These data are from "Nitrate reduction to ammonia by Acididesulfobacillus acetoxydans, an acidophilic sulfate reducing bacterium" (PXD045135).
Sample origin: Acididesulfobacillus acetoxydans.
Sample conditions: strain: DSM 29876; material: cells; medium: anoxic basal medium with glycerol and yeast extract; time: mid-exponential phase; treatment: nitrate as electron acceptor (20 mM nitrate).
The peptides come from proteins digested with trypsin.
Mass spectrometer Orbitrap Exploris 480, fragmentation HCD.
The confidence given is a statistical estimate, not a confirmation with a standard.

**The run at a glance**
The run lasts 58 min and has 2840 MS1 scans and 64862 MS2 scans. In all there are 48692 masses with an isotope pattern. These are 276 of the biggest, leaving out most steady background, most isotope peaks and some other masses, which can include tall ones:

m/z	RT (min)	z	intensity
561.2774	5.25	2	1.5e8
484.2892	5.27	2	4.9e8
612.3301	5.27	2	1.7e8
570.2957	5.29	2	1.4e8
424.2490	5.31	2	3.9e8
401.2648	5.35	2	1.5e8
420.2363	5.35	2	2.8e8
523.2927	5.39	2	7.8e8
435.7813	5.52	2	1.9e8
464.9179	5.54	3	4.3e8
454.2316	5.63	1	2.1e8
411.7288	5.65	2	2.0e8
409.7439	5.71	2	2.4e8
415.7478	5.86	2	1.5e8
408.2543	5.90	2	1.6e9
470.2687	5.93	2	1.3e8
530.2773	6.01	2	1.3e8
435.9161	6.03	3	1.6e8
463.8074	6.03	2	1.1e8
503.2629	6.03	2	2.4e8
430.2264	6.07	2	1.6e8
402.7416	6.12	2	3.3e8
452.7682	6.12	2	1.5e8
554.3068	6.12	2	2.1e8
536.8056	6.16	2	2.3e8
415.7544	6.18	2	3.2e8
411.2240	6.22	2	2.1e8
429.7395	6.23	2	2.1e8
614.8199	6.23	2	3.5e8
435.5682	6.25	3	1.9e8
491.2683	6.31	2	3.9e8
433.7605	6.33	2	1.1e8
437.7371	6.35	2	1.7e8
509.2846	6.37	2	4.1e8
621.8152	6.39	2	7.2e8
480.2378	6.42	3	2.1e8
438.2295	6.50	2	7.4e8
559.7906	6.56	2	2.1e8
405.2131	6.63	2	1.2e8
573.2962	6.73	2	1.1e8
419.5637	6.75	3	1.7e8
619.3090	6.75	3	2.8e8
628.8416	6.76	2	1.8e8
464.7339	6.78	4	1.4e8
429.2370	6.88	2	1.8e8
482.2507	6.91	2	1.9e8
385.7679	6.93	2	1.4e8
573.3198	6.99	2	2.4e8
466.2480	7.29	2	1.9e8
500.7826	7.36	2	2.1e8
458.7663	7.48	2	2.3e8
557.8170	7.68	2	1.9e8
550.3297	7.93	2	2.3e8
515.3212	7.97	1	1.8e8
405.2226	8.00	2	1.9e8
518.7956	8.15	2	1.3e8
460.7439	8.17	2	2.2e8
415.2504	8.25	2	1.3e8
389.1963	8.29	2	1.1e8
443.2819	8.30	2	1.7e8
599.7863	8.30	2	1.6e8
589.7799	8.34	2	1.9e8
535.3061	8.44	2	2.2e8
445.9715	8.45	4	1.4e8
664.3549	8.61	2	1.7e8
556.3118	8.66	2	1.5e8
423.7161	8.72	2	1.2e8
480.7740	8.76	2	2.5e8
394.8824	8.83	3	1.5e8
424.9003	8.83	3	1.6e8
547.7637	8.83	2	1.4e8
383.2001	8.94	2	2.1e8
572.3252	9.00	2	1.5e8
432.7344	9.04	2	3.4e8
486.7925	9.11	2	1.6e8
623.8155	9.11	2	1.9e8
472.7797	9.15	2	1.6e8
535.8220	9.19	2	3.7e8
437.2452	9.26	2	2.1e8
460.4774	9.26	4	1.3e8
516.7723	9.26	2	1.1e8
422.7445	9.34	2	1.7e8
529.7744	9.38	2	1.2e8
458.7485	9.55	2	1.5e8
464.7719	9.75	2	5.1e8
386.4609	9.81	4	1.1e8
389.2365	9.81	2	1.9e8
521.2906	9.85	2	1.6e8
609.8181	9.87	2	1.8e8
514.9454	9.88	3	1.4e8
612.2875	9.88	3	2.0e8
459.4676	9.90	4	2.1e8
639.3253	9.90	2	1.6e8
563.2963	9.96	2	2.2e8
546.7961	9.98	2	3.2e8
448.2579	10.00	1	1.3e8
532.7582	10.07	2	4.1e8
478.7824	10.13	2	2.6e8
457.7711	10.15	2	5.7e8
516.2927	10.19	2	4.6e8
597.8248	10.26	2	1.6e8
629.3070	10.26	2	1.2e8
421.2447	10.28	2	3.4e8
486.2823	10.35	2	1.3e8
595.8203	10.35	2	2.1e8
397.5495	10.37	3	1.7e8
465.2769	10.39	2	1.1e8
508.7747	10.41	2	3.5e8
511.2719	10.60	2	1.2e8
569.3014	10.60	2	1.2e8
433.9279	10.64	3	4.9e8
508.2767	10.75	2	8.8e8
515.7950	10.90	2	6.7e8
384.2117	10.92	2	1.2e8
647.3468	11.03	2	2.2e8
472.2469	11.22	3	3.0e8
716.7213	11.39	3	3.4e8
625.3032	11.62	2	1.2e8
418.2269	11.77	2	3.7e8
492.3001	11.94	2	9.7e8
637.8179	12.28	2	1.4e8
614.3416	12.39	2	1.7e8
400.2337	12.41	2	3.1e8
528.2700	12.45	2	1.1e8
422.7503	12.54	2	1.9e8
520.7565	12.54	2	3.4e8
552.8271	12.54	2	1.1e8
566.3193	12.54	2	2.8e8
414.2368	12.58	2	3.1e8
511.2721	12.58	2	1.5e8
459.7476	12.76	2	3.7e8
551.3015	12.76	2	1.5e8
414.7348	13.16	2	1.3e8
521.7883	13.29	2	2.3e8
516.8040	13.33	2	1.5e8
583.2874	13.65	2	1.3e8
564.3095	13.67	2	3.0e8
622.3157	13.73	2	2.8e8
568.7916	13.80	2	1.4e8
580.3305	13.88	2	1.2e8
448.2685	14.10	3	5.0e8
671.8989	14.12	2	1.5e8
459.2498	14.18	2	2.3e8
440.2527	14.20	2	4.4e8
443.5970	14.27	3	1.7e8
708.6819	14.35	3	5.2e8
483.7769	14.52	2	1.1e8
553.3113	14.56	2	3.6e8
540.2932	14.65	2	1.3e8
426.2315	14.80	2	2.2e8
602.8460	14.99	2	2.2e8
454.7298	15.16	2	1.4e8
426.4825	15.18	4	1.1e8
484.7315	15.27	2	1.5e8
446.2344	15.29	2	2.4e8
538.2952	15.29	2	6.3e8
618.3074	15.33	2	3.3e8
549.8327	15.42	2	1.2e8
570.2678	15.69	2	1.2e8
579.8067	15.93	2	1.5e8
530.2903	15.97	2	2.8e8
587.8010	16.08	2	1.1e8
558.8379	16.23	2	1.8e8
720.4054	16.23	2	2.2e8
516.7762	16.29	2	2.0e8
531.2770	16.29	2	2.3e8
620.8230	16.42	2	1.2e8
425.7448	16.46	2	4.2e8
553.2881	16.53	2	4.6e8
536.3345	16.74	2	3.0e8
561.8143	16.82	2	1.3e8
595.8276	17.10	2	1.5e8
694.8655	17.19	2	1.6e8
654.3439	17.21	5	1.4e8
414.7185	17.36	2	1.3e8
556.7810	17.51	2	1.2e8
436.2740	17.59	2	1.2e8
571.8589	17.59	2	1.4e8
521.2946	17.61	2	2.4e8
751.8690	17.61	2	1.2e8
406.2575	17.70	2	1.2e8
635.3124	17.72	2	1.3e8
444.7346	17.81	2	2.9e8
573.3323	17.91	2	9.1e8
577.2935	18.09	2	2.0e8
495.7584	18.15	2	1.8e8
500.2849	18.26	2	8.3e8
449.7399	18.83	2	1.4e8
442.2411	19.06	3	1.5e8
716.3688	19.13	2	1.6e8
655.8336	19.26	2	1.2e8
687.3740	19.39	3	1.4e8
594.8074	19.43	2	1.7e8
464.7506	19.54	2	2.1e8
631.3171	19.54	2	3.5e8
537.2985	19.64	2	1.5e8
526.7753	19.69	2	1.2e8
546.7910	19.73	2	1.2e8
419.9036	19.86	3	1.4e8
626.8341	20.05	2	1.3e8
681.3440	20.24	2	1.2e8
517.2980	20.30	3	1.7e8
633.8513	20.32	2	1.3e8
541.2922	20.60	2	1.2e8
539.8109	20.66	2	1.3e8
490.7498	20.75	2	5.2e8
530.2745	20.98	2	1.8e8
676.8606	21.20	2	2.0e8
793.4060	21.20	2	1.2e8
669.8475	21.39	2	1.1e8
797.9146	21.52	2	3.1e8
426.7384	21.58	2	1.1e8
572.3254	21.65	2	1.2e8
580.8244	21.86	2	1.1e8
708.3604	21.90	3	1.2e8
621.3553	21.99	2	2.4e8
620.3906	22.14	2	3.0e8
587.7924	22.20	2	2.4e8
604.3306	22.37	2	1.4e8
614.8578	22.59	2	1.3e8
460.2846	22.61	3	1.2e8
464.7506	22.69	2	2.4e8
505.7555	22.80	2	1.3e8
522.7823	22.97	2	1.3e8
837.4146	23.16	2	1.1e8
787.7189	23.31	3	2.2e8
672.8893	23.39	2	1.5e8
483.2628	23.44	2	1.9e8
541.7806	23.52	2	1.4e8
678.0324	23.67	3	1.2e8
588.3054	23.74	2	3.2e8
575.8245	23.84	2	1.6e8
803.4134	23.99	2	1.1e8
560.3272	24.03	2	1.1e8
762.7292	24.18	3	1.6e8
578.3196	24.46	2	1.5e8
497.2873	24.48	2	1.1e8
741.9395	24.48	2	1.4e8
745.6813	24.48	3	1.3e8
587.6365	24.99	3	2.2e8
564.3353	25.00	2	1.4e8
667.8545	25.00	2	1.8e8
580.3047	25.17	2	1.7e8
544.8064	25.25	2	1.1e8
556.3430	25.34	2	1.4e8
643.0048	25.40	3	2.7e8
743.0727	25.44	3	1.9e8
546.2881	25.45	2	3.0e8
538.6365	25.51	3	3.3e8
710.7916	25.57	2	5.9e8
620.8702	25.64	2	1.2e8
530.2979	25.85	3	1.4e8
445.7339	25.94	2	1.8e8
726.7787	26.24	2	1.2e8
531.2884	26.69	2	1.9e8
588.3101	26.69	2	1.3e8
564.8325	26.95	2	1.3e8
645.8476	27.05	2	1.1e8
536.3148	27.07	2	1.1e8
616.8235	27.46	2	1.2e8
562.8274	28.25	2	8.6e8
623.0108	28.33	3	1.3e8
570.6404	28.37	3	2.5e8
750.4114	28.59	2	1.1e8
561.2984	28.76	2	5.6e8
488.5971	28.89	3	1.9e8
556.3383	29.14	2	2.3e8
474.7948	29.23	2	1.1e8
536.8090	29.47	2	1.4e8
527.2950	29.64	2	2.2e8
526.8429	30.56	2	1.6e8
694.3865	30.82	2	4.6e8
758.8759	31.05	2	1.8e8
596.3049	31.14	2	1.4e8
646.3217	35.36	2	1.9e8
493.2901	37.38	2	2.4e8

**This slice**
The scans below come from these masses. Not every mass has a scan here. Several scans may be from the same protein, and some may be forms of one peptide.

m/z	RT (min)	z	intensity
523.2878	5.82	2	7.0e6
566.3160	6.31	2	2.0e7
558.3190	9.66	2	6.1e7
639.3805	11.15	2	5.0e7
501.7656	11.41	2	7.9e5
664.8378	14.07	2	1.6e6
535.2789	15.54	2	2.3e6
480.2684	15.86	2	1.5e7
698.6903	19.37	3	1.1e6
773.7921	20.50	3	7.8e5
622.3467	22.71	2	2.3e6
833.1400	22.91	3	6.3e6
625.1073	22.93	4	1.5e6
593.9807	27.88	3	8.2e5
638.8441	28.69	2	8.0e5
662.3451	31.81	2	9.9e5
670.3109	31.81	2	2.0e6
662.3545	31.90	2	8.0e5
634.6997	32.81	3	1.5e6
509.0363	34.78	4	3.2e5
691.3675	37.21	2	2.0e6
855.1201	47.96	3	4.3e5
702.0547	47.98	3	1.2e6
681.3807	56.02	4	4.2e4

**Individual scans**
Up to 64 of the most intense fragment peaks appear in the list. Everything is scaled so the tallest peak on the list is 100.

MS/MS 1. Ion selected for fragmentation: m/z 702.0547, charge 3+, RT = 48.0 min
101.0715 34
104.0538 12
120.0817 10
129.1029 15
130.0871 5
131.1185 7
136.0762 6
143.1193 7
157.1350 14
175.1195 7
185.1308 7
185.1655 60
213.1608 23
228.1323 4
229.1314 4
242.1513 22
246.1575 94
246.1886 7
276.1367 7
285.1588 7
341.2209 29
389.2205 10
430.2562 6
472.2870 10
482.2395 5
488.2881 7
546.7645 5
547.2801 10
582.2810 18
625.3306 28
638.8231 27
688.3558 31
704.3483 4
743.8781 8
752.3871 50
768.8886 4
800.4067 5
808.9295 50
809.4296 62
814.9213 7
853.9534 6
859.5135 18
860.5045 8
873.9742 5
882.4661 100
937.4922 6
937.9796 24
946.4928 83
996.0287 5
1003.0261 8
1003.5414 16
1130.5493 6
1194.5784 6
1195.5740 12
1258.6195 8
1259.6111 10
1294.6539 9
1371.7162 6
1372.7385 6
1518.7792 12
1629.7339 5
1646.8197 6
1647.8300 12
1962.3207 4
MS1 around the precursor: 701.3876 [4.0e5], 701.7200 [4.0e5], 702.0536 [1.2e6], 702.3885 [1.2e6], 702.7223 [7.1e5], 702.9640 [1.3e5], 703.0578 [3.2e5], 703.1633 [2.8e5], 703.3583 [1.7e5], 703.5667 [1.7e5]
Assignment: VLQFLQVLAERMESVDAR (90%)
Source protein: MarR-type HTH domain protein (DEACI_0139, A0A8S0VVH8)
Peaks accounted for:
* 101.0715 = imm(Q)
* 104.0538 = imm(M)
* 120.0817 = imm(F)
* 157.1350 = int LA-CO
* 175.1195 = y1
* 185.1308 = int LA
* 185.1655 = a2
* 213.1608 = b2
* 229.1314 = y2-NH3
* 242.1513 = int LQ
* 246.1575 = y2
* 276.1367 = int QF
* 341.2209 = b3
* 389.2205 = int LQF
* 482.2395 = y8++
* 488.2881 = b4
* 546.7645 = y9++
* 547.2801 = y5
* 582.2810 = y10++
* 638.8231 = y11++
* 688.3558 = y12++
* 743.8781 = y13-NH3++
* 752.3871 = y13++
* 800.4067 = y14-NH3++
* 808.9295 = y14++
* 809.4296 = y14++ M+1
* 882.4661 = y15++
* 937.4922 = y16-H2O++
* 937.9796 = y16-NH3++
* 946.4928 = y16++
* 1003.0261 = y17++
* 1258.6195 = y11-H2O
* 1259.6111 = y11-NH3

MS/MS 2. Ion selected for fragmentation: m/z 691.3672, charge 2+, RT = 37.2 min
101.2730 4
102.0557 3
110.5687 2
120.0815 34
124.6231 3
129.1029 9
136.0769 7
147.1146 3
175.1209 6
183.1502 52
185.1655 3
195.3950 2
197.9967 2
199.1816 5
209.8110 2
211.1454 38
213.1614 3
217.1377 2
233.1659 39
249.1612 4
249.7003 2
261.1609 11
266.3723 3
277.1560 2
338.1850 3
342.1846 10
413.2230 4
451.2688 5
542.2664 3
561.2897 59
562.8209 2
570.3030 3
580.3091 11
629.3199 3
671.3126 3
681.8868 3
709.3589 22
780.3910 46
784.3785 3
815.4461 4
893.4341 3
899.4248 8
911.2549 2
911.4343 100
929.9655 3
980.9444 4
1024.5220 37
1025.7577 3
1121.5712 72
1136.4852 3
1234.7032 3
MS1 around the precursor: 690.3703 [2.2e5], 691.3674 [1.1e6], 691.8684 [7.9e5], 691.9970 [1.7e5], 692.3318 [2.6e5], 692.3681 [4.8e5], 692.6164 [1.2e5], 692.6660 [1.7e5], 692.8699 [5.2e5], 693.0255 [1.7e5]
Assignment: FLPLMAEELYR (99%)
Source protein: Gamma-glutamyl phosphate reductase (proA, A0A8S0WG84)
Peaks accounted for:
* 102.0557 = imm(E)
* 120.0815 = imm(F)
* 136.0769 = imm(Y)
* 175.1209 = y1
* 183.1502 = int LP-CO
* 211.1454 = int LP
* 233.1659 = a2
* 249.1612 = int LY-CO
* 261.1609 = b2
* 277.1560 = int LY
* 338.1850 = y2
* 342.1846 = int PLM
* 413.2230 = int PLMA
* 451.2688 = y3
* 542.2664 = int PLMAE
* 561.2897 = y9++
* 580.3091 = y4
* 671.3126 = int PLMAEE
* 709.3589 = y5
* 780.3910 = y6
* 893.4341 = y7-H2O
* 911.4343 = y7
* 1024.5220 = y8
* 1121.5712 = y9

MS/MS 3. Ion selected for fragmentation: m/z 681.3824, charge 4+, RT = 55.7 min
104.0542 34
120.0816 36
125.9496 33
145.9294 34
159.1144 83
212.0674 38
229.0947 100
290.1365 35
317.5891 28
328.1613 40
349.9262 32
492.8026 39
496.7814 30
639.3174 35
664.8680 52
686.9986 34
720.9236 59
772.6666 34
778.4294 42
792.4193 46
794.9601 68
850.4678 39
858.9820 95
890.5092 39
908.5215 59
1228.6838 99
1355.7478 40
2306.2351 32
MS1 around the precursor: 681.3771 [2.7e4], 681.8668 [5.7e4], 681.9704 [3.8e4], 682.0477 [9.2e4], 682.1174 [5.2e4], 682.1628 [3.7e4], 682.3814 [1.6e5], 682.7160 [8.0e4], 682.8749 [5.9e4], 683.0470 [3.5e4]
Assignment: unknown

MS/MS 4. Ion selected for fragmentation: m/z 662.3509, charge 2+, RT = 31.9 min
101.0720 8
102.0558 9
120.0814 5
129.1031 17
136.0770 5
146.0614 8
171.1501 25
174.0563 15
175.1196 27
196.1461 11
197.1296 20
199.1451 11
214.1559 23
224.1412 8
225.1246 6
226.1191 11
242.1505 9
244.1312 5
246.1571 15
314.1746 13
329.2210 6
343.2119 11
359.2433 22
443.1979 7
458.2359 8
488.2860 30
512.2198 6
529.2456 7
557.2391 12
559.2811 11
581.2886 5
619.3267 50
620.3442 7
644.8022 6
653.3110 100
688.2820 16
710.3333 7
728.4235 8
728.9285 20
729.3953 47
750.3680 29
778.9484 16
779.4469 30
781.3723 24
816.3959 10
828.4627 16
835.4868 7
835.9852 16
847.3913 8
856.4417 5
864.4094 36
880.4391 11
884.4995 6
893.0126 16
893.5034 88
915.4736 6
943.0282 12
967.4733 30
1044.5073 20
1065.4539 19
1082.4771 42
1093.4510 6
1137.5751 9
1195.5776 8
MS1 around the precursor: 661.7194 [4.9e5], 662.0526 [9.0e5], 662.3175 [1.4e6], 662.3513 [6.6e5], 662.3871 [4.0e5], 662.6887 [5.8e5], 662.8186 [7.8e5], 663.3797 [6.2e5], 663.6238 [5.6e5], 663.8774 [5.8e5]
Assignment: VSGLSVAEMFQR (90%)
Source protein: Multifunctional fusion protein (aroK, A0A8S0WYP1)
Peaks accounted for:
* 101.0720 = imm(Q)
* 102.0558 = imm(E)
* 120.0814 = imm(F)
* 175.1196 = y1
* 226.1191 = b3-H2O
* 244.1312 = b3
* 581.2886 = y4
* 710.3333 = y5
* 781.3723 = y6
* 880.4391 = y7
* 967.4733 = y8
* 1137.5751 = y10

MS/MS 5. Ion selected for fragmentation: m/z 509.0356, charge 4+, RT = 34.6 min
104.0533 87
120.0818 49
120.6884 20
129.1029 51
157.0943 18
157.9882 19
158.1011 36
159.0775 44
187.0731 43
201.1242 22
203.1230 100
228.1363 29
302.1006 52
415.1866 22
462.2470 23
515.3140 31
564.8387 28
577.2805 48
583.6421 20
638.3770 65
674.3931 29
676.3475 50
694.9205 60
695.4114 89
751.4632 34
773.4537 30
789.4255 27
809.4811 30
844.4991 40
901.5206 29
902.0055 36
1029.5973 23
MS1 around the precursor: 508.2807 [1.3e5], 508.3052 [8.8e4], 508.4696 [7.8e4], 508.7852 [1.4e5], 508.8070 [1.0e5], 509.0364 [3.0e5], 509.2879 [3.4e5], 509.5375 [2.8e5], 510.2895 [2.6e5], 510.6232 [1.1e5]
Assignment: MVDADILFVKQVEEKIR (99%)
Source protein: MarR-type HTH domain protein (DEACI_0139, A0A8S0VVH8)
Peaks accounted for:
* 104.0533 = imm(M)
* 120.0818 = imm(F)
* 159.0775 = int DA-CO
* 187.0731 = int DA
* 203.1230 = a2
* 228.1363 = int QV
* 302.1006 = int DAD
* 415.1866 = int DADI
* 515.3140 = y8++
* 564.8387 = y9++
* 638.3770 = y10++
* 674.3931 = y5
* 694.9205 = y11++
* 751.4632 = y12++
* 773.4537 = y6
* 844.4991 = y14++
* 901.5206 = y7
* 902.0055 = y15++
* 1029.5973 = y8

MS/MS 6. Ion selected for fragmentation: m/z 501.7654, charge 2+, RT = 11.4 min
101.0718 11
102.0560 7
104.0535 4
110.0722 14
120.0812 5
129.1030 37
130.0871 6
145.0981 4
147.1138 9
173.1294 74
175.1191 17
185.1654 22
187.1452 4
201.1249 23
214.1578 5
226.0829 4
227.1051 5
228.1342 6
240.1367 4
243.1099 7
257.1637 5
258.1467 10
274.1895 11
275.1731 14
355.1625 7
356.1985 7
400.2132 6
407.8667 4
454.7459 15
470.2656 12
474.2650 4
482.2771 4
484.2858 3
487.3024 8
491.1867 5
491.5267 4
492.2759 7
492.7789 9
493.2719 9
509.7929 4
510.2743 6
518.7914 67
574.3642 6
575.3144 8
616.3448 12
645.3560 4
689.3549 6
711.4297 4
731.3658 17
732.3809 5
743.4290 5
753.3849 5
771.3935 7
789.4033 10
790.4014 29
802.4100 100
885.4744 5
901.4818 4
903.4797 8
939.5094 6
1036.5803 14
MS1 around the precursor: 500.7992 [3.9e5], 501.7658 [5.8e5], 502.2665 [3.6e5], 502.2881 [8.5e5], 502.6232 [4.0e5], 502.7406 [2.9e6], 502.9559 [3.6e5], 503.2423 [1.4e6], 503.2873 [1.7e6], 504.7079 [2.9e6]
Assignment: TVADEALQR (99%)
Source protein: GntR bacterial regulatory protein HTH signature (DEACI_3784, A0A8S0X211)
Peaks accounted for:
* 101.0718 = imm(Q)
* 102.0560 = imm(E)
* 173.1294 = a2
* 175.1191 = y1
* 201.1249 = b2
* 487.3024 = y4
* 616.3448 = y5
* 731.3658 = y6
* 802.4100 = y7
* 901.4818 = y8

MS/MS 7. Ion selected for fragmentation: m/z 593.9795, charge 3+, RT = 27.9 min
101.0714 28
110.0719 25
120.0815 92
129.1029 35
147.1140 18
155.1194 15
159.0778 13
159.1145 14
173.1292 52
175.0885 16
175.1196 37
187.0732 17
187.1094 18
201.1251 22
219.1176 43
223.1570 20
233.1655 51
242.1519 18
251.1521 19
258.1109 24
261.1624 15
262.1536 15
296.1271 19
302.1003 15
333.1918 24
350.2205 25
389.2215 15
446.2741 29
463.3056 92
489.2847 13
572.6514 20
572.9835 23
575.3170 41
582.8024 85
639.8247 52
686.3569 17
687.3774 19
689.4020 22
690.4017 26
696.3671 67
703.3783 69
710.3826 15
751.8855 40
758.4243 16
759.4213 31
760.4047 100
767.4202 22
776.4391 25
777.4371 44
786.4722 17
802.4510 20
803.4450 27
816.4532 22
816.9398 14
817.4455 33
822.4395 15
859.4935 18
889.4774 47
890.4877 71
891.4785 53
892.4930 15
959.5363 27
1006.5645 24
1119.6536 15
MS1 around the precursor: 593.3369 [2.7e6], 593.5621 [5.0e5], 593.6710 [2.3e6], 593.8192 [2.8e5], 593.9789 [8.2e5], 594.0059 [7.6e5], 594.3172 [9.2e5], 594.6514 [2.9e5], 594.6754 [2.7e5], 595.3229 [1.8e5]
Assignment: M[+15.9949]VDADILFVKQVEEK (90%)
Source protein: MarR-type HTH domain protein (DEACI_0139, A0A8S0VVH8)
Peaks accounted for:
* 101.0714 = imm(Q)
* 120.0815 = imm(F)
* 129.1029 = y1-H2O
* 147.1140 = y1
* 219.1176 = a2
* 572.6514 = p-CH4SO+++
* 572.9835 = p-CH4SO+++ M+1
* 710.3826 = b7-CH4SO
* 758.4243 = y13-H2O++
* 767.4202 = y13++
* 816.9398 = y14++
* 859.4935 = y7
* 1006.5645 = y8
* 1119.6536 = y9
Likely co-fragmented peptide: HIVIPESISVQELASR (3+, m/z 593.34): y1 175.1196, b2 251.1521, y2 262.1536, y3 333.1918, b3 350.2205, y4 446.2741, b4 463.3056, y5 575.3170, b6 689.4020, y6 703.3783, b7 776.4391, y7 802.4510, y8 889.4774

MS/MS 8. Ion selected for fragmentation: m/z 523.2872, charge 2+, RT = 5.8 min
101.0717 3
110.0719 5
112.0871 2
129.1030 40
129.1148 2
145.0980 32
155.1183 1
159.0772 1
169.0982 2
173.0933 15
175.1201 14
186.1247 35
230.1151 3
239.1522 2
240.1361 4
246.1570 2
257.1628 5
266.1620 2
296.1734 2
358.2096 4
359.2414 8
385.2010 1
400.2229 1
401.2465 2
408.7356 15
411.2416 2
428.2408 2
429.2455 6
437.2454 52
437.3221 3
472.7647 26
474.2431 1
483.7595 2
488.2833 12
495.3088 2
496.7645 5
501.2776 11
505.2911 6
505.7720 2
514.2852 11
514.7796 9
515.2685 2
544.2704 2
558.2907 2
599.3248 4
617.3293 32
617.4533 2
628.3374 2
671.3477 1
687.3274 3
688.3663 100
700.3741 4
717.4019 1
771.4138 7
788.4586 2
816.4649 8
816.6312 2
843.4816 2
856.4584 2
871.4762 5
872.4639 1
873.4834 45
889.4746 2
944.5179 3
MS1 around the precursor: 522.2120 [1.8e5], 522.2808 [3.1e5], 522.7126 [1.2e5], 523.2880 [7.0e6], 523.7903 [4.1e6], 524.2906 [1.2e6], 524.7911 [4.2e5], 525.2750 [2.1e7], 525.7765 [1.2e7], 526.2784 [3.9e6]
Assignment: TAGKAEELAR (99%)
Source protein: Multifunctional fusion protein (aroK, A0A8S0WYP1)
Peaks accounted for:
* 112.0871 = imm(R-NH3)
* 129.1148 = imm(R)
* 145.0980 = a2
* 173.0933 = b2
* 175.1201 = y1
* 186.1247 = int GK
* 230.1151 = b3
* 246.1570 = y2
* 257.1628 = int AGK
* 358.2096 = b4
* 359.2414 = y3
* 400.2229 = y7-NH3++
* 408.7356 = y7++
* 411.2416 = b5-H2O
* 428.2408 = y8-H2O++
* 429.2455 = b5
* 437.2454 = y8++
* 472.7647 = y9++
* 488.2833 = y4
* 514.2852 = p-H2O++
* 514.7796 = p-NH3++
* 558.2907 = b6
* 599.3248 = y5-H2O
* 617.3293 = y5
* 687.3274 = b7
* 688.3663 = y6
* 816.4649 = y7
* 856.4584 = y8-NH3
* 873.4834 = y8
* 944.5179 = y9

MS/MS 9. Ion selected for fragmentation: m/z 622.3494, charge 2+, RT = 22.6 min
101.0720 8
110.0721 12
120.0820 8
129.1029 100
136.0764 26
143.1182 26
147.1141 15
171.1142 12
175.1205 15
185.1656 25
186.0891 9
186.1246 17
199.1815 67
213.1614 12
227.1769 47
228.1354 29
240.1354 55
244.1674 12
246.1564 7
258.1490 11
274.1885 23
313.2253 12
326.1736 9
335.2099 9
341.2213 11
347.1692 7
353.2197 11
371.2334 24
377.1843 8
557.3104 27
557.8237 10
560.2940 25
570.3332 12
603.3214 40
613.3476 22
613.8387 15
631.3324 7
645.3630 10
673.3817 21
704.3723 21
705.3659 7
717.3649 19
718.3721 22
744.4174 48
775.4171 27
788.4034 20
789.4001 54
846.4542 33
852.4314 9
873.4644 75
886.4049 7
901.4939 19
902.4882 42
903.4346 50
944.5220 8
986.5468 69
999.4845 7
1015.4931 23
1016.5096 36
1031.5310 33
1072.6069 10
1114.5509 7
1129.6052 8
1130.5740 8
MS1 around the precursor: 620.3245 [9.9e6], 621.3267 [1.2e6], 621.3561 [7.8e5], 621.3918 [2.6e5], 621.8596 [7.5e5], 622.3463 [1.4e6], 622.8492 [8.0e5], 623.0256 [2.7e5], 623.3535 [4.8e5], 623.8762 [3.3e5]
Assignment: EKIEALWQAR (99%)
Source protein: Multifunctional fusion protein (aroK, A0A8S0WYP1)
Peaks accounted for:
* 101.0720 = imm(Q)
* 175.1205 = y1
* 240.1354 = b2-H2O
* 246.1564 = y2
* 258.1490 = b2
* 353.2197 = b3-H2O
* 371.2334 = b3
* 557.8237 = y9++
* 560.2940 = y4
* 613.3476 = p-H2O++
* 613.8387 = p-NH3++
* 673.3817 = y5
* 744.4174 = y6
* 873.4644 = y7
* 986.5468 = y8
Likely co-fragmented peptide: GIGILASNGGNIR (2+, m/z 621.36): b2 171.1142, b3 228.1354, b4 341.2213, y7 717.3649, y8 788.4034, y9 901.4939

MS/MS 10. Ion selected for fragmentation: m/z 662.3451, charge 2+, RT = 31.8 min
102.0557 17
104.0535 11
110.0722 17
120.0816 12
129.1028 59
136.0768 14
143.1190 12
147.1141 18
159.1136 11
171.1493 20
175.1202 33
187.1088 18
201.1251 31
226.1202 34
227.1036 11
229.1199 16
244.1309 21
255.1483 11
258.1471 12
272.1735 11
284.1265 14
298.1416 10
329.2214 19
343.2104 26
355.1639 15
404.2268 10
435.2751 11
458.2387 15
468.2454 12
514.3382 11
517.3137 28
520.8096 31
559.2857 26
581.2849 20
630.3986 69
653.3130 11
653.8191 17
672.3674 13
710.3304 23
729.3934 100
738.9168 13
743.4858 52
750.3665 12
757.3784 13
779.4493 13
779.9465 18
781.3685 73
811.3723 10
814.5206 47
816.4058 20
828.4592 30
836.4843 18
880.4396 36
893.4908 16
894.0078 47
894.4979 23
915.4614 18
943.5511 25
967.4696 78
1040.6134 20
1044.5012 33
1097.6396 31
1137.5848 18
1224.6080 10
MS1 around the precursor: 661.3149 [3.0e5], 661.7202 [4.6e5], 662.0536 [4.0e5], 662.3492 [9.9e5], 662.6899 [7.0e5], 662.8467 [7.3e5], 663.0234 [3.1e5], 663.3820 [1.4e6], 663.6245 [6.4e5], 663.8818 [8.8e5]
Same precursor as scan 4 and at about the same time. Shared peaks include that scan's b3, y1, y4, y5, y6, y7, y8 and y10.
Assignment: VSGLSVAEMFQR (99%)
Source protein: Multifunctional fusion protein (aroK, A0A8S0WYP1)
Peaks accounted for:
* 102.0557 = imm(E)
* 104.0535 = imm(M)
* 120.0816 = imm(F)
* 159.1136 = a2
* 175.1202 = y1
* 187.1088 = b2
* 226.1202 = b3-H2O
* 244.1309 = b3
* 258.1471 = int SGL
* 581.2849 = y4
* 710.3304 = y5
* 781.3685 = y6
* 880.4396 = y7
* 967.4696 = y8
* 1137.5848 = y10
* 1224.6080 = y11

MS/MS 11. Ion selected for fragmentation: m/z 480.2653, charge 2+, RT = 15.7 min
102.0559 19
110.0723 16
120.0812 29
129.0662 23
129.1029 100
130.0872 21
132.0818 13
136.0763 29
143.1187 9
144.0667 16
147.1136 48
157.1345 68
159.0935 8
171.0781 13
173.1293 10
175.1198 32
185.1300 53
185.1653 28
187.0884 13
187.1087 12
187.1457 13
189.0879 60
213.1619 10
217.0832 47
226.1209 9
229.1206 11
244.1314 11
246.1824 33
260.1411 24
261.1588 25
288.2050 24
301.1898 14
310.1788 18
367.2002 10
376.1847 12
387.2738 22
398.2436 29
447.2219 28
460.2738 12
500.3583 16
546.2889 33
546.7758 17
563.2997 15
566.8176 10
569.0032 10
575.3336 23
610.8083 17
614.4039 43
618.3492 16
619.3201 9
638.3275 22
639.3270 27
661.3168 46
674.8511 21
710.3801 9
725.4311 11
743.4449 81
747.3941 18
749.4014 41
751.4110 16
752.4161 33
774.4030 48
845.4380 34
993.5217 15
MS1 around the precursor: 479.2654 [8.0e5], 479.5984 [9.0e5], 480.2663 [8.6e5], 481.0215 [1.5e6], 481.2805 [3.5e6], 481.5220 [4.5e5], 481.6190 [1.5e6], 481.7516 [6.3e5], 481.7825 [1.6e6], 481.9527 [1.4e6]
Assignment: SEENLVLR (98%)
Source protein: Multifunctional fusion protein (aroK, A0A8S0WYP1)
Peaks accounted for:
* 102.0559 = imm(E)
* 175.1198 = y1
* 189.0879 = a2
* 217.0832 = b2
* 288.2050 = y2
* 387.2738 = y3
* 500.3583 = y4
* 614.4039 = y5
* 725.4311 = y6-H2O
* 743.4449 = y6
Likely co-fragmented peptide: LALDVADNK (2+, m/z 479.77): y1 147.1136, b2 185.1300, y2 261.1588, y3 376.1847, y4 447.2219, y5 546.2889, y6 661.3168, y7 774.4030, y8 845.4380

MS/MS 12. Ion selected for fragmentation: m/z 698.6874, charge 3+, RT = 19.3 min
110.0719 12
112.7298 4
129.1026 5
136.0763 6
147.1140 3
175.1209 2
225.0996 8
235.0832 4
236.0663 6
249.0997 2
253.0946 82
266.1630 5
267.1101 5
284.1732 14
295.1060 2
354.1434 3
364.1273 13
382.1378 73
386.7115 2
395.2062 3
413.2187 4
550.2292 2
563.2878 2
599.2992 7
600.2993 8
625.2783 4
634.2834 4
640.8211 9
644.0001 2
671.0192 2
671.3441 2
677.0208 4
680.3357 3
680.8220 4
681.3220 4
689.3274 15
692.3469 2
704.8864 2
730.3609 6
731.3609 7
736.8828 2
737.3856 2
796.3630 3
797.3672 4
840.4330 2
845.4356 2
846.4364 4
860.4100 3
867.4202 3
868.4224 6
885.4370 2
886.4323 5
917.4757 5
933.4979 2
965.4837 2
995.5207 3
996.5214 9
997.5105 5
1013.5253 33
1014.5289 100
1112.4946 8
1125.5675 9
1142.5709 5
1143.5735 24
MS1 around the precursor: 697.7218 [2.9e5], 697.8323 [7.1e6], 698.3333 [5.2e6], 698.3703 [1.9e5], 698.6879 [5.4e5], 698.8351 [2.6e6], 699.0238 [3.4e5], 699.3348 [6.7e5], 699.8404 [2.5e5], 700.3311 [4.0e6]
Assignment: YGGTEIKIENTDHM[+15.9949]ILSR as its M+1 isotope (35%)
Source protein: Co-chaperonin GroES (groES, A0A8S0X5N0), if the peptide is right
Peaks accounted for:
* 110.0719 = imm(H)
* 136.0763 = imm(Y)
* 175.1209 = y1
* 386.7115 = y6++
* 677.0208 = p-CH4SO+++
* 692.3469 = p-H2O+++
* 731.3609 = b7-H2O
* 736.8828 = y12++
* 737.3856 = y12++ M+1
* 845.4356 = b8-NH3
* 846.4364 = b8-NH3 M+1
* 965.4837 = y17++

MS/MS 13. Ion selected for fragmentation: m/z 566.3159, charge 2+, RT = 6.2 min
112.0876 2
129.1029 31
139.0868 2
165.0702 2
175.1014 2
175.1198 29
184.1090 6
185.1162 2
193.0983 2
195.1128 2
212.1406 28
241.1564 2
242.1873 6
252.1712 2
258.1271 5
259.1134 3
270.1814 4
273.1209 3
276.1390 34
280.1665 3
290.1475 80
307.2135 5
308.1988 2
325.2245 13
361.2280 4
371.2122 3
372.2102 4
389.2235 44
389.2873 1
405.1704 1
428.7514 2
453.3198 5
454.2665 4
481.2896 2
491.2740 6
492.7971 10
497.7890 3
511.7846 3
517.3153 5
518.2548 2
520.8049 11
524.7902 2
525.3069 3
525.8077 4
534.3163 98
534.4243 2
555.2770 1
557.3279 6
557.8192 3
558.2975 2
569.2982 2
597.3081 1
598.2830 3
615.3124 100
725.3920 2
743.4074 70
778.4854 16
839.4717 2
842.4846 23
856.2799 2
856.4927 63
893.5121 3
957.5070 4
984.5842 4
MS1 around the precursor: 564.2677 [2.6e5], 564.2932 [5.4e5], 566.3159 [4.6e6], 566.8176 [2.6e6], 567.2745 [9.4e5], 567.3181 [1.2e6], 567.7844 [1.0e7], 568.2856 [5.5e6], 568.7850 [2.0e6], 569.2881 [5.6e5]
Assignment: M[+15.9949]KIKPLDDR (99%)
Source protein: Co-chaperonin GroES (groES, A0A8S0X5N0)
Peaks accounted for:
* 112.0876 = imm(R-NH3)
* 175.1198 = y1
* 212.1406 = b2-CH4SO
* 242.1873 = int KI
* 258.1271 = b2-H2O
* 259.1134 = b2-NH3
* 273.1209 = y2-NH3
* 276.1390 = b2
* 290.1475 = y2
* 325.2245 = b3-CH4SO
* 361.2280 = a3
* 371.2122 = b3-H2O
* 372.2102 = y6++
* 389.2235 = b3
* 405.1704 = y3
* 428.7514 = y7++
* 453.3198 = b4-CH4SO
* 454.2665 = int KPLD
* 492.7971 = y8++
* 517.3153 = b4
* 518.2548 = y4
* 534.3163 = p-CH4SO++
* 597.3081 = y5-H2O
* 598.2830 = y5-NH3
* 615.3124 = y5
* 725.3920 = y6-H2O
* 743.4074 = y6
* 778.4854 = b7-CH4SO
* 839.4717 = y7-NH3
* 842.4846 = b7
* 856.4927 = y7
* 893.5121 = b8-CH4SO
* 957.5070 = b8
* 984.5842 = y8

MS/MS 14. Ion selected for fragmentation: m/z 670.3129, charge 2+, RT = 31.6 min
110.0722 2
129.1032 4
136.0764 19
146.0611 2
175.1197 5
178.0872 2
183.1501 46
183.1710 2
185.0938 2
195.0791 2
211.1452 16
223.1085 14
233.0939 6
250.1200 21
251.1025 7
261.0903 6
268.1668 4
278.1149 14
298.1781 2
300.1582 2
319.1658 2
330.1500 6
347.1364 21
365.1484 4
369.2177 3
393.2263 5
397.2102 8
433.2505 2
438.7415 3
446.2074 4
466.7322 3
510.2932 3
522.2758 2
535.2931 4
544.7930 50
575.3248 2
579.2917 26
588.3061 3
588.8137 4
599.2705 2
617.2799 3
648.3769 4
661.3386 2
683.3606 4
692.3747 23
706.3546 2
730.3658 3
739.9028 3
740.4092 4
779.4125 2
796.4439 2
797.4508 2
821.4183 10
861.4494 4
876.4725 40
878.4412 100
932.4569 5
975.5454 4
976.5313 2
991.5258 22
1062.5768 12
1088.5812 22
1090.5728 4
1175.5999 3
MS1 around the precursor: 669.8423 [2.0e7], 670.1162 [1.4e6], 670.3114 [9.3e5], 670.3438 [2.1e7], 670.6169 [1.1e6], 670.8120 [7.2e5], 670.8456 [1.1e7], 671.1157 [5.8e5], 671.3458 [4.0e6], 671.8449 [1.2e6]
Assignment: MEFPELTEMGR (90%)
Source protein: Gamma-glutamyl phosphate reductase (proA, A0A8S0WG84)
Peaks accounted for:
* 175.1197 = y1
* 233.0939 = a2
* 261.0903 = b2
* 466.7322 = y8++
* 706.3546 = y6
* 932.4569 = y8
Likely co-fragmented peptide: YSPIGELGEFAR (2+, m/z 669.84): b2 251.1025, y3 393.2263, y5 579.2917, y6 692.3747, y7 821.4183, y8 878.4412, y9 991.5258, y10 1088.5812

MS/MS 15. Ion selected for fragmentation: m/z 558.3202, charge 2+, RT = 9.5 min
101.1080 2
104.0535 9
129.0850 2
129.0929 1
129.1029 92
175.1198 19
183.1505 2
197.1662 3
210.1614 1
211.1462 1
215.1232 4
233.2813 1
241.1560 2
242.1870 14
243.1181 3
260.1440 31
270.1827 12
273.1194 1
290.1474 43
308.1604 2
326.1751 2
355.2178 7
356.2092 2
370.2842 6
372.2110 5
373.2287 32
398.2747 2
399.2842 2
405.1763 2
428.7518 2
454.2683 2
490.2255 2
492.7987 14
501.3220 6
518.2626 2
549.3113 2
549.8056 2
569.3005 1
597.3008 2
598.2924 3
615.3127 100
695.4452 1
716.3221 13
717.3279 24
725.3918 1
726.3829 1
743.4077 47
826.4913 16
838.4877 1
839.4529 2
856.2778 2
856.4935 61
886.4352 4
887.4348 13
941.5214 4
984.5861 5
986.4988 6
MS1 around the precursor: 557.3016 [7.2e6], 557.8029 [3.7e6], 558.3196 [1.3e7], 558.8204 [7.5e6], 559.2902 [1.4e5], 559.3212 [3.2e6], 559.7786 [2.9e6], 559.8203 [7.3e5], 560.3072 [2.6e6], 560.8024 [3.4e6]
Against scan 13, the neutral mass is about 15.99 Da lighter. The peaks in common include scan 13's y4, y5, y6, y6++, y7, y7++, y8 and y8++. Shifted by that mass: scan 13's b2 to 260.1440, b3 to 373.2287, b4 to 501.3220, b7 to 826.4913, b8 to 941.5214.
Assignment: MKIKPLDDR (99%)
Source protein: Co-chaperonin GroES (groES, A0A8S0X5N0)
Peaks accounted for:
* 101.1080 = imm(K)
* 104.0535 = imm(M)
* 175.1198 = y1
* 183.1505 = int PL-CO
* 211.1462 = int PL
* 242.1870 = int KI
* 243.1181 = b2-NH3
* 260.1440 = b2
* 273.1194 = y2-NH3
* 290.1474 = y2
* 308.1604 = y5++
* 326.1751 = int PLD
* 355.2178 = b3-H2O
* 370.2842 = int KIK
* 372.2110 = y6++
* 373.2287 = b3
* 405.1763 = y3
* 428.7518 = y7++
* 454.2683 = int KPLD
* 492.7987 = y8++
* 501.3220 = b4
* 518.2626 = y4
* 549.3113 = p-H2O++
* 549.8056 = p-NH3++
* 597.3008 = y5-H2O
* 598.2924 = y5-NH3
* 615.3127 = y5
* 725.3918 = y6-H2O
* 726.3829 = y6-NH3
* 743.4077 = y6
* 826.4913 = b7
* 838.4877 = y7-H2O
* 856.4935 = y7
* 941.5214 = b8
* 984.5861 = y8

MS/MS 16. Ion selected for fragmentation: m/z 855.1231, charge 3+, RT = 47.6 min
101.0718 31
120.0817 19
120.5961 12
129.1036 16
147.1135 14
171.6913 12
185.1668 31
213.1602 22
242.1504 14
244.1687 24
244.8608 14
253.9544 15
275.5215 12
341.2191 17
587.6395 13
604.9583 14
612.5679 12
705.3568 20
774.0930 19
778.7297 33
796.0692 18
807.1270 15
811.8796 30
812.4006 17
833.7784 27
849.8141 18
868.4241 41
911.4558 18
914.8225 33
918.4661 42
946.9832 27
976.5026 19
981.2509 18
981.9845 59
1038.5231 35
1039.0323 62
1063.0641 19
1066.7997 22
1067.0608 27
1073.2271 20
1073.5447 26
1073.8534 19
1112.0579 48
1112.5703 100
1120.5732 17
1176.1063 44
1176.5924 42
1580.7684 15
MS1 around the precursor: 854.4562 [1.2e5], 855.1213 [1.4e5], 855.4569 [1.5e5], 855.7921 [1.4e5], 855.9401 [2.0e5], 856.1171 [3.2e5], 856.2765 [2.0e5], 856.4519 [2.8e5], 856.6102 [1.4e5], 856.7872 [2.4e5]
Compared with scan 1, the neutral mass is about 459.21 Da heavier. Recurring here: that scan's b2 and b3. Shifted by that mass, divided by the ion's charge: that scan's y2 to 705.3568 (y7 here), y10++ to 811.8796 (y15++ here), y11++ to 868.4241 (y16++ here), y13++ to 981.9845 (y18++ here), y14++ to 1038.5231 (y19++ here).
Assignment: VLQFLQVLAERMESVDARGEVSS (90%)
Source protein: MarR-type HTH domain protein (DEACI_0139, A0A8S0VVH8)
Peaks accounted for:
* 101.0718 = imm(Q)
* 120.0817 = imm(F)
* 185.1668 = a2
* 213.1602 = b2
* 341.2191 = b3
* 705.3568 = y7
* 811.8796 = y15++
* 868.4241 = y16++
* 981.9845 = y18++
* 1038.5231 = y19++
* 1039.0323 = y19++ M+1
* 1063.0641 = b19-H2O++
* 1112.0579 = y20++
* 1176.1063 = y21++

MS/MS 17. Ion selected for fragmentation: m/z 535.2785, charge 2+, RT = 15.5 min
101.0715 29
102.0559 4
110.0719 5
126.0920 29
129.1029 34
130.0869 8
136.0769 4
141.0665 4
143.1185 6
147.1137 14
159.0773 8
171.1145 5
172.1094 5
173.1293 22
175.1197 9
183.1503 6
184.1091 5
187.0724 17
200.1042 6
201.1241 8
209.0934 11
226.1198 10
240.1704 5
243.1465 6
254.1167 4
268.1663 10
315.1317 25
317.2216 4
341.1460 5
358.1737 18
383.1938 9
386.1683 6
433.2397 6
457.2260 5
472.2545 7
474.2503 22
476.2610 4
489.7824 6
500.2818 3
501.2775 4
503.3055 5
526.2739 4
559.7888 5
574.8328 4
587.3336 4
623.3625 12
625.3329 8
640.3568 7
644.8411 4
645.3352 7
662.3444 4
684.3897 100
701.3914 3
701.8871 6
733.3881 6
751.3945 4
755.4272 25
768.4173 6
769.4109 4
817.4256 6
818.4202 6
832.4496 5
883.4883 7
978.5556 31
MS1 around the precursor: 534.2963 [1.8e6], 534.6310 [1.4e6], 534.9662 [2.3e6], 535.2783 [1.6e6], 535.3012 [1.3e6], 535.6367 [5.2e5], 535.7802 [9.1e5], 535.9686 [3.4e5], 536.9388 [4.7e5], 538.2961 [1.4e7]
Assignment: GEQAPLPAMR (99%)
Source protein: Multifunctional fusion protein (aroK, A0A8S0WYP1)
Peaks accounted for:
* 101.0715 = imm(Q)
* 102.0559 = imm(E)
* 159.0773 = a2
* 175.1197 = y1
* 187.0724 = b2
* 315.1317 = b3
* 358.1737 = a4
* 386.1683 = b4
* 457.2260 = y4-NH3
* 474.2503 = y4
* 526.2739 = p-H2O++
* 587.3336 = y5
* 684.3897 = y6
* 755.4272 = y7
* 883.4883 = y8

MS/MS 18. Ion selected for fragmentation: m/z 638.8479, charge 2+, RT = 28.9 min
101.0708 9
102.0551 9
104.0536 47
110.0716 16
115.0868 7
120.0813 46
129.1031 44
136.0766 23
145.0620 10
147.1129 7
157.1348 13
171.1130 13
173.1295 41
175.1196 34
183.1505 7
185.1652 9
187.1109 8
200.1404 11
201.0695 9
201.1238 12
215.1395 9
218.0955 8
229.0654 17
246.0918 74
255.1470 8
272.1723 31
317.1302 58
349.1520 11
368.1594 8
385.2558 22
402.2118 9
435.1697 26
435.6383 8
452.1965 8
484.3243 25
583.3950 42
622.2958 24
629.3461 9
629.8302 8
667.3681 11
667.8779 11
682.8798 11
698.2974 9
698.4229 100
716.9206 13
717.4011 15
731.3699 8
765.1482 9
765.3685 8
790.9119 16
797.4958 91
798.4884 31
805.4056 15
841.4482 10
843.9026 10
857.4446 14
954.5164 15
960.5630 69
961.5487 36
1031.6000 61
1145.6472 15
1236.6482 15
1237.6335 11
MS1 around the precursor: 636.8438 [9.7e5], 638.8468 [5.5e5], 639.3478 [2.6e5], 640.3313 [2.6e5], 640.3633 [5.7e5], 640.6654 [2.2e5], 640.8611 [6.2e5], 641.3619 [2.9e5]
Assignment: MNAYVDVVIPR (90%)
Source protein: Gamma-glutamyl phosphate reductase (proA, A0A8S0WG84)
Peaks accounted for:
* 104.0536 = imm(M)
* 136.0766 = imm(Y)
* 175.1196 = y1
* 218.0955 = a2
* 229.0654 = b2-NH3
* 246.0918 = b2
* 255.1470 = y2-NH3
* 272.1723 = y2
* 317.1302 = b3
* 349.1520 = int NAY
* 385.2558 = y3
* 484.3243 = y4
* 583.3950 = y5
* 629.8302 = p-H2O++
* 698.4229 = y6
* 797.4958 = y7
* 960.5630 = y8
* 1031.6000 = y9
* 1145.6472 = y10

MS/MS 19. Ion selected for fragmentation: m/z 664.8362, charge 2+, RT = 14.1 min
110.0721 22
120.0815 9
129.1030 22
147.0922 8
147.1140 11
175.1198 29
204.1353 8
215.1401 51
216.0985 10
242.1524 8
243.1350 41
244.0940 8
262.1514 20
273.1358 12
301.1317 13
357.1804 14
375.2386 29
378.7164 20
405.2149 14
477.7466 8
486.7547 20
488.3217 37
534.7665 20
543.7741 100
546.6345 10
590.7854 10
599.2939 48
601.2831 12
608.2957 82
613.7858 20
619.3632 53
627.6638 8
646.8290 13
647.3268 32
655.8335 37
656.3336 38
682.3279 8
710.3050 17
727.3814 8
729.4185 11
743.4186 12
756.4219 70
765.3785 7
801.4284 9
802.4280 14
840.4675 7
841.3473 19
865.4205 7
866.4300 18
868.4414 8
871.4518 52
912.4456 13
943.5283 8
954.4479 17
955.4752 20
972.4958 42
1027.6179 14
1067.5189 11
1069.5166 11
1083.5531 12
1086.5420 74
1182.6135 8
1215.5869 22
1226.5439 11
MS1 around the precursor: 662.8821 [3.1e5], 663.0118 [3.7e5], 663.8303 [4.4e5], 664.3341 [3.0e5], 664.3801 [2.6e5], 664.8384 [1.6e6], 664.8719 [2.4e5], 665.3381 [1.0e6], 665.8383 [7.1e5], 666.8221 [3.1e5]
Assignment: IENTDHMILSR (99%)
Source protein: Co-chaperonin GroES (groES, A0A8S0X5N0)
Peaks accounted for:
* 110.0721 = imm(H)
* 175.1198 = y1
* 215.1401 = a2
* 216.0985 = int NT
* 243.1350 = b2
* 244.0940 = int EN
* 262.1514 = y2
* 357.1804 = b3
* 375.2386 = y3
* 378.7164 = y6++
* 477.7466 = y8-H2O++
* 486.7547 = y8++
* 488.3217 = y4
* 534.7665 = y9-H2O++
* 543.7741 = y9++
* 599.2939 = y10-H2O++
* 608.2957 = y10++
* 619.3632 = y5
* 655.8335 = p-H2O++
* 656.3336 = p-NH3++
* 710.3050 = b6
* 756.4219 = y6
* 841.3473 = b7
* 871.4518 = y7
* 954.4479 = b8
* 955.4752 = y8-NH3
* 972.4958 = y8
* 1067.5189 = b9
* 1069.5166 = y9-NH3
* 1086.5420 = y9
* 1215.5869 = y10

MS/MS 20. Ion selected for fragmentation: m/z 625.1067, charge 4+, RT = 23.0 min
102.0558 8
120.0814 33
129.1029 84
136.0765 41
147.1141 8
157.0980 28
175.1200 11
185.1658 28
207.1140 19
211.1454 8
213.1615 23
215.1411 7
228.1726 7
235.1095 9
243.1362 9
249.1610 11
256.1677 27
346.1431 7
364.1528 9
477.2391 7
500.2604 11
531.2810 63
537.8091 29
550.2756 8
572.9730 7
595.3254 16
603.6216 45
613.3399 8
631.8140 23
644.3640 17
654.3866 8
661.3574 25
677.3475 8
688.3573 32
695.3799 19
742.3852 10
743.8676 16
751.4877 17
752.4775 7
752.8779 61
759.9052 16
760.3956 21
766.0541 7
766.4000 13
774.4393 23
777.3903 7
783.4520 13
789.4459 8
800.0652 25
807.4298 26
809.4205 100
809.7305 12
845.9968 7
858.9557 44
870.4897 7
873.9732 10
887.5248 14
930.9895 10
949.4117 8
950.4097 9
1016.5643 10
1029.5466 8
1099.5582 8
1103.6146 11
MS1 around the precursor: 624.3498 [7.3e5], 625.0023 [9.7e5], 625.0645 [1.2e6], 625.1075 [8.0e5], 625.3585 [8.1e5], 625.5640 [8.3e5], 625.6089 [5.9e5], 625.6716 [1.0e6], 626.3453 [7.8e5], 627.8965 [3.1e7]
Assignment: VLVKPVDPVEKTQSGIYLPDTAK (90%)
Source protein: Co-chaperonin GroES (groES, A0A8S0X5N0)
Peaks accounted for:
* 102.0558 = imm(E)
* 129.1029 = y1-H2O
* 136.0765 = imm(Y)
* 147.1141 = y1
* 185.1658 = a2
* 213.1615 = b2
* 531.2810 = y5
* 644.3640 = y6
* 807.4298 = y7
* 845.9968 = b16++
* 873.9732 = y16++
* 1029.5466 = y19++
Likely co-fragmented peptide: GVVLELYNDKELSHTR (3+, m/z 625.00): b2 157.0980, y1 175.1200, b3 256.1677, y4 500.2604, y6 742.3852, b7 774.4393, y7 870.4897, y9 1099.5582

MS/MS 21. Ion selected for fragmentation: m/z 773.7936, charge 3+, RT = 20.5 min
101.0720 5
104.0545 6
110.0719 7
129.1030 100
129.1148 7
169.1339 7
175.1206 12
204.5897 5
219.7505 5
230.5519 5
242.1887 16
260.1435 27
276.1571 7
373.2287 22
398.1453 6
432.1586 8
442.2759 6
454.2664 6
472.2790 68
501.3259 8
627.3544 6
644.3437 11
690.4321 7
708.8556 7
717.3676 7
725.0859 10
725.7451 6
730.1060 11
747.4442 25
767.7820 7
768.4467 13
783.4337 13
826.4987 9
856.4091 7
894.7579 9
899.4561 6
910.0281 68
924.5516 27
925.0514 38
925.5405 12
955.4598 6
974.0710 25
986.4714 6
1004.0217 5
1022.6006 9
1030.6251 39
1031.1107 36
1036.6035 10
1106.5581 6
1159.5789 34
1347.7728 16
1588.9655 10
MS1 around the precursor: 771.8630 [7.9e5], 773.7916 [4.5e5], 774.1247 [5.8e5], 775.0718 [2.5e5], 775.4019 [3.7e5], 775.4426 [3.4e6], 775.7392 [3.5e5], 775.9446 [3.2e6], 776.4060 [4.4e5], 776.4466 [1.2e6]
Relative to scan 15, the neutral mass is about 1203.73 Da heavier. Recurring here: that scan's b2, b3, b4 and b7. Moved by the same mass, divided by the ion's charge: that scan's y5++ to 910.0281 (y16++ here), y6++ to 974.0710 (y17++ here), y7++ to 1030.6251 (y18++ here).
Assignment: MKIKPLDDRVLVKPVDPVEK (90%)
Source protein: Co-chaperonin GroES (groES, A0A8S0X5N0)
Peaks accounted for:
* 104.0545 = imm(M)
* 129.1030 = y1-H2O
* 129.1148 = imm(R)
* 242.1887 = int KI
* 260.1435 = b2
* 276.1571 = y2
* 373.2287 = b3
* 454.2664 = y4-H2O
* 472.2790 = y4
* 501.3259 = b4
* 747.4442 = y13++
* 767.7820 = p-H2O+++
* 783.4337 = y7
* 826.4987 = b7
* 910.0281 = y16++
* 924.5516 = b16++
* 925.0514 = b16++ M+1
* 974.0710 = y17++
* 1022.6006 = b18++
* 1030.6251 = y18++

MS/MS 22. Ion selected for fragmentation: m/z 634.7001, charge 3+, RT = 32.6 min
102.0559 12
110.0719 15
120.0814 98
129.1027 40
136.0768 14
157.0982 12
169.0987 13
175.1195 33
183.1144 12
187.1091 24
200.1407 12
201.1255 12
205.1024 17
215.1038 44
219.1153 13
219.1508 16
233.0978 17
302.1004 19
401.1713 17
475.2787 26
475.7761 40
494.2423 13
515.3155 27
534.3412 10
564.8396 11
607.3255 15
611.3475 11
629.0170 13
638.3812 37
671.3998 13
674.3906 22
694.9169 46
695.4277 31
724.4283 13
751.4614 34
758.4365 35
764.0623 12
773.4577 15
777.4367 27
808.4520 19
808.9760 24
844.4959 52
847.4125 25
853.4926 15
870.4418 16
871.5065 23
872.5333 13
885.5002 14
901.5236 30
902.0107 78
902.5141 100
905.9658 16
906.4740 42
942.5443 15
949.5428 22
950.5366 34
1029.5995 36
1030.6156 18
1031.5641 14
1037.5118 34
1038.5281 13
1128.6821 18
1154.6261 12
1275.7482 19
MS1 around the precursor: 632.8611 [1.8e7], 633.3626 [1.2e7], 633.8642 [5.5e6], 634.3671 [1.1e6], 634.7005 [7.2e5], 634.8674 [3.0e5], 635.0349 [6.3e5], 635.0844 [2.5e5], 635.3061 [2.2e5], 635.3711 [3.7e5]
Compared with scan 5, the neutral mass is about 131.03 Da lighter. The peaks in common include that scan's y8, y8++, y9++, y10++, y11++, y12++, y14++ and y15++.
Assignment: VDADILFVKQVEEKIR (99%)
Source protein: MarR-type HTH domain protein (DEACI_0139, A0A8S0VVH8)
Peaks accounted for:
* 102.0559 = imm(E)
* 120.0814 = imm(F)
* 175.1195 = y1
* 187.1091 = a2
* 200.1407 = y3-NH3++
* 215.1038 = b2
* 302.1004 = int DAD
* 401.1713 = b4
* 515.3155 = y8++
* 564.8396 = y9++
* 629.0170 = p-NH3+++
* 638.3812 = y10++
* 674.3906 = y5
* 694.9169 = y11++
* 751.4614 = y12++
* 773.4577 = y6
* 808.9760 = y13++
* 844.4959 = y14++
* 901.5236 = y7
* 902.0107 = y15++
* 902.5141 = y15++ M+1
* 1029.5995 = y8
* 1128.6821 = y9
* 1275.7482 = y10

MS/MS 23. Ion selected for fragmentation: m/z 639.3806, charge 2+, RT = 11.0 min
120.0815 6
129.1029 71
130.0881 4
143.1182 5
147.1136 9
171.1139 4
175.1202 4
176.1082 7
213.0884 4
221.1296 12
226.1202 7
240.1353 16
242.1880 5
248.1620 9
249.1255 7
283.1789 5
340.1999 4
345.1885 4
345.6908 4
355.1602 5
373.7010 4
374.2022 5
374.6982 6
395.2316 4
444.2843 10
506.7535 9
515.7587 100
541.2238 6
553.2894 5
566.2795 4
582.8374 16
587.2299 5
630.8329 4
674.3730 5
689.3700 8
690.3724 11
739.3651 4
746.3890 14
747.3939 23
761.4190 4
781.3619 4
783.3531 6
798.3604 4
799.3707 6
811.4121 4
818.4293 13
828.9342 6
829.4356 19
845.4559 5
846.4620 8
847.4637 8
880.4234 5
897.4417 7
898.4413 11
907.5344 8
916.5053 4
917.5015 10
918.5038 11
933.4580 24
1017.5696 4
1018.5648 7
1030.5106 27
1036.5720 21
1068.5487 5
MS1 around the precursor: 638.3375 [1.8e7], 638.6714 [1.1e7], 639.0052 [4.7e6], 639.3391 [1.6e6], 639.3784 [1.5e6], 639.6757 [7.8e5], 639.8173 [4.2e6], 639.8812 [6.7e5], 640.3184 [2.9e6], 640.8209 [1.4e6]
Assignment: IKEGDKVLFTK (90%)
Source protein: Co-chaperonin GroES (groES, A0A8S0X5N0)
Peaks accounted for:
* 120.0815 = imm(F)
* 129.1029 = y1-H2O
* 130.0881 = y1-NH3
* 147.1136 = y1
* 242.1880 = b2
* 248.1620 = y2
* 395.2316 = y3
* 582.8374 = y10++
* 907.5344 = y8
* 1018.5648 = y9-H2O
* 1036.5720 = y9
Likely co-fragmented peptide: EKPQEGEVVAVGPGKMEK (3+, m/z 638.00): y6 689.3700, y7 746.3890, y8 845.4559, b8 897.4417

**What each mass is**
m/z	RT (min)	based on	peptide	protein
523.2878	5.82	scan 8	TAGKAEELAR	aroK
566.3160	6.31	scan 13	M[+15.9949]KIKPLDDR	groES
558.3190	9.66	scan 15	MKIKPLDDR	groES
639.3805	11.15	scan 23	IKEGDKVLFTK	groES
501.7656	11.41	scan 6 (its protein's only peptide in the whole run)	TVADEALQR	GntR bacterial regulatory protein HTH signature (A0A8S0X211) (rests on one peptide)
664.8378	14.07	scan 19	IENTDHMILSR	groES
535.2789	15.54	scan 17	GEQAPLPAMR	aroK
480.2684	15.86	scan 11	SEENLVLR	aroK
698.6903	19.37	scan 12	YGGTEIKIENTDHM[+15.9949]ILSR as its M+1 isotope (only a guess)	groES, if the peptide is right
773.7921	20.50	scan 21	MKIKPLDDRVLVKPVDPVEK	groES
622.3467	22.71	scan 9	EKIEALWQAR	aroK
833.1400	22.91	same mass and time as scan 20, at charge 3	VLVKPVDPVEKTQSGIYLPDTAK	groES
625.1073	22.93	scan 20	VLVKPVDPVEKTQSGIYLPDTAK	groES
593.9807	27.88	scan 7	M[+15.9949]VDADILFVKQVEEK	MarR-type HTH domain protein (A0A8S0VVH8)
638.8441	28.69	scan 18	MNAYVDVVIPR	proA
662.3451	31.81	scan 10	VSGLSVAEMFQR	aroK
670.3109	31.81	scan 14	MEFPELTEMGR	proA
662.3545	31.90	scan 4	VSGLSVAEMFQR	aroK
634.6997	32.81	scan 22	VDADILFVKQVEEKIR	MarR-type HTH domain protein (A0A8S0VVH8)
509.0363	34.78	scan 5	MVDADILFVKQVEEKIR	MarR-type HTH domain protein (A0A8S0VVH8)
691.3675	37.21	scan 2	FLPLMAEELYR	proA
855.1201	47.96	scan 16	VLQFLQVLAERMESVDARGEVSS	MarR-type HTH domain protein (A0A8S0VVH8)
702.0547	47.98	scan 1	VLQFLQVLAERMESVDAR	MarR-type HTH domain protein (A0A8S0VVH8)
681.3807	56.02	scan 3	not assigned	-

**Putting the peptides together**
- Scans 1, 5, 7, 16 and 22: 5 peptides of MarR-type HTH domain protein (DEACI_0139, A0A8S0VVH8). These scans cover residues 1-17 and 132-154 of its 154 residues.
- Scans 2, 14 and 18: 3 peptides of Gamma-glutamyl phosphate reductase (proA, A0A8S0WG84). These scans cover residues 1-11, 193-203 and 272-282 of its 415 residues.
- Scans 4, 8, 9, 10, 11 and 17: 5 peptides of Multifunctional fusion protein (aroK, A0A8S0WYP1). These scans cover residues 151-160, 255-264, 322-333, 341-348 and 408-417 of its 467 residues.
- Scans 13, 15, 19, 20, 21 and 23: 5 peptides of Co-chaperonin GroES (groES, A0A8S0X5N0). These scans cover residues 1-32, 53-63 and 71-81 of its 90 residues. Scan 12 may belong here too.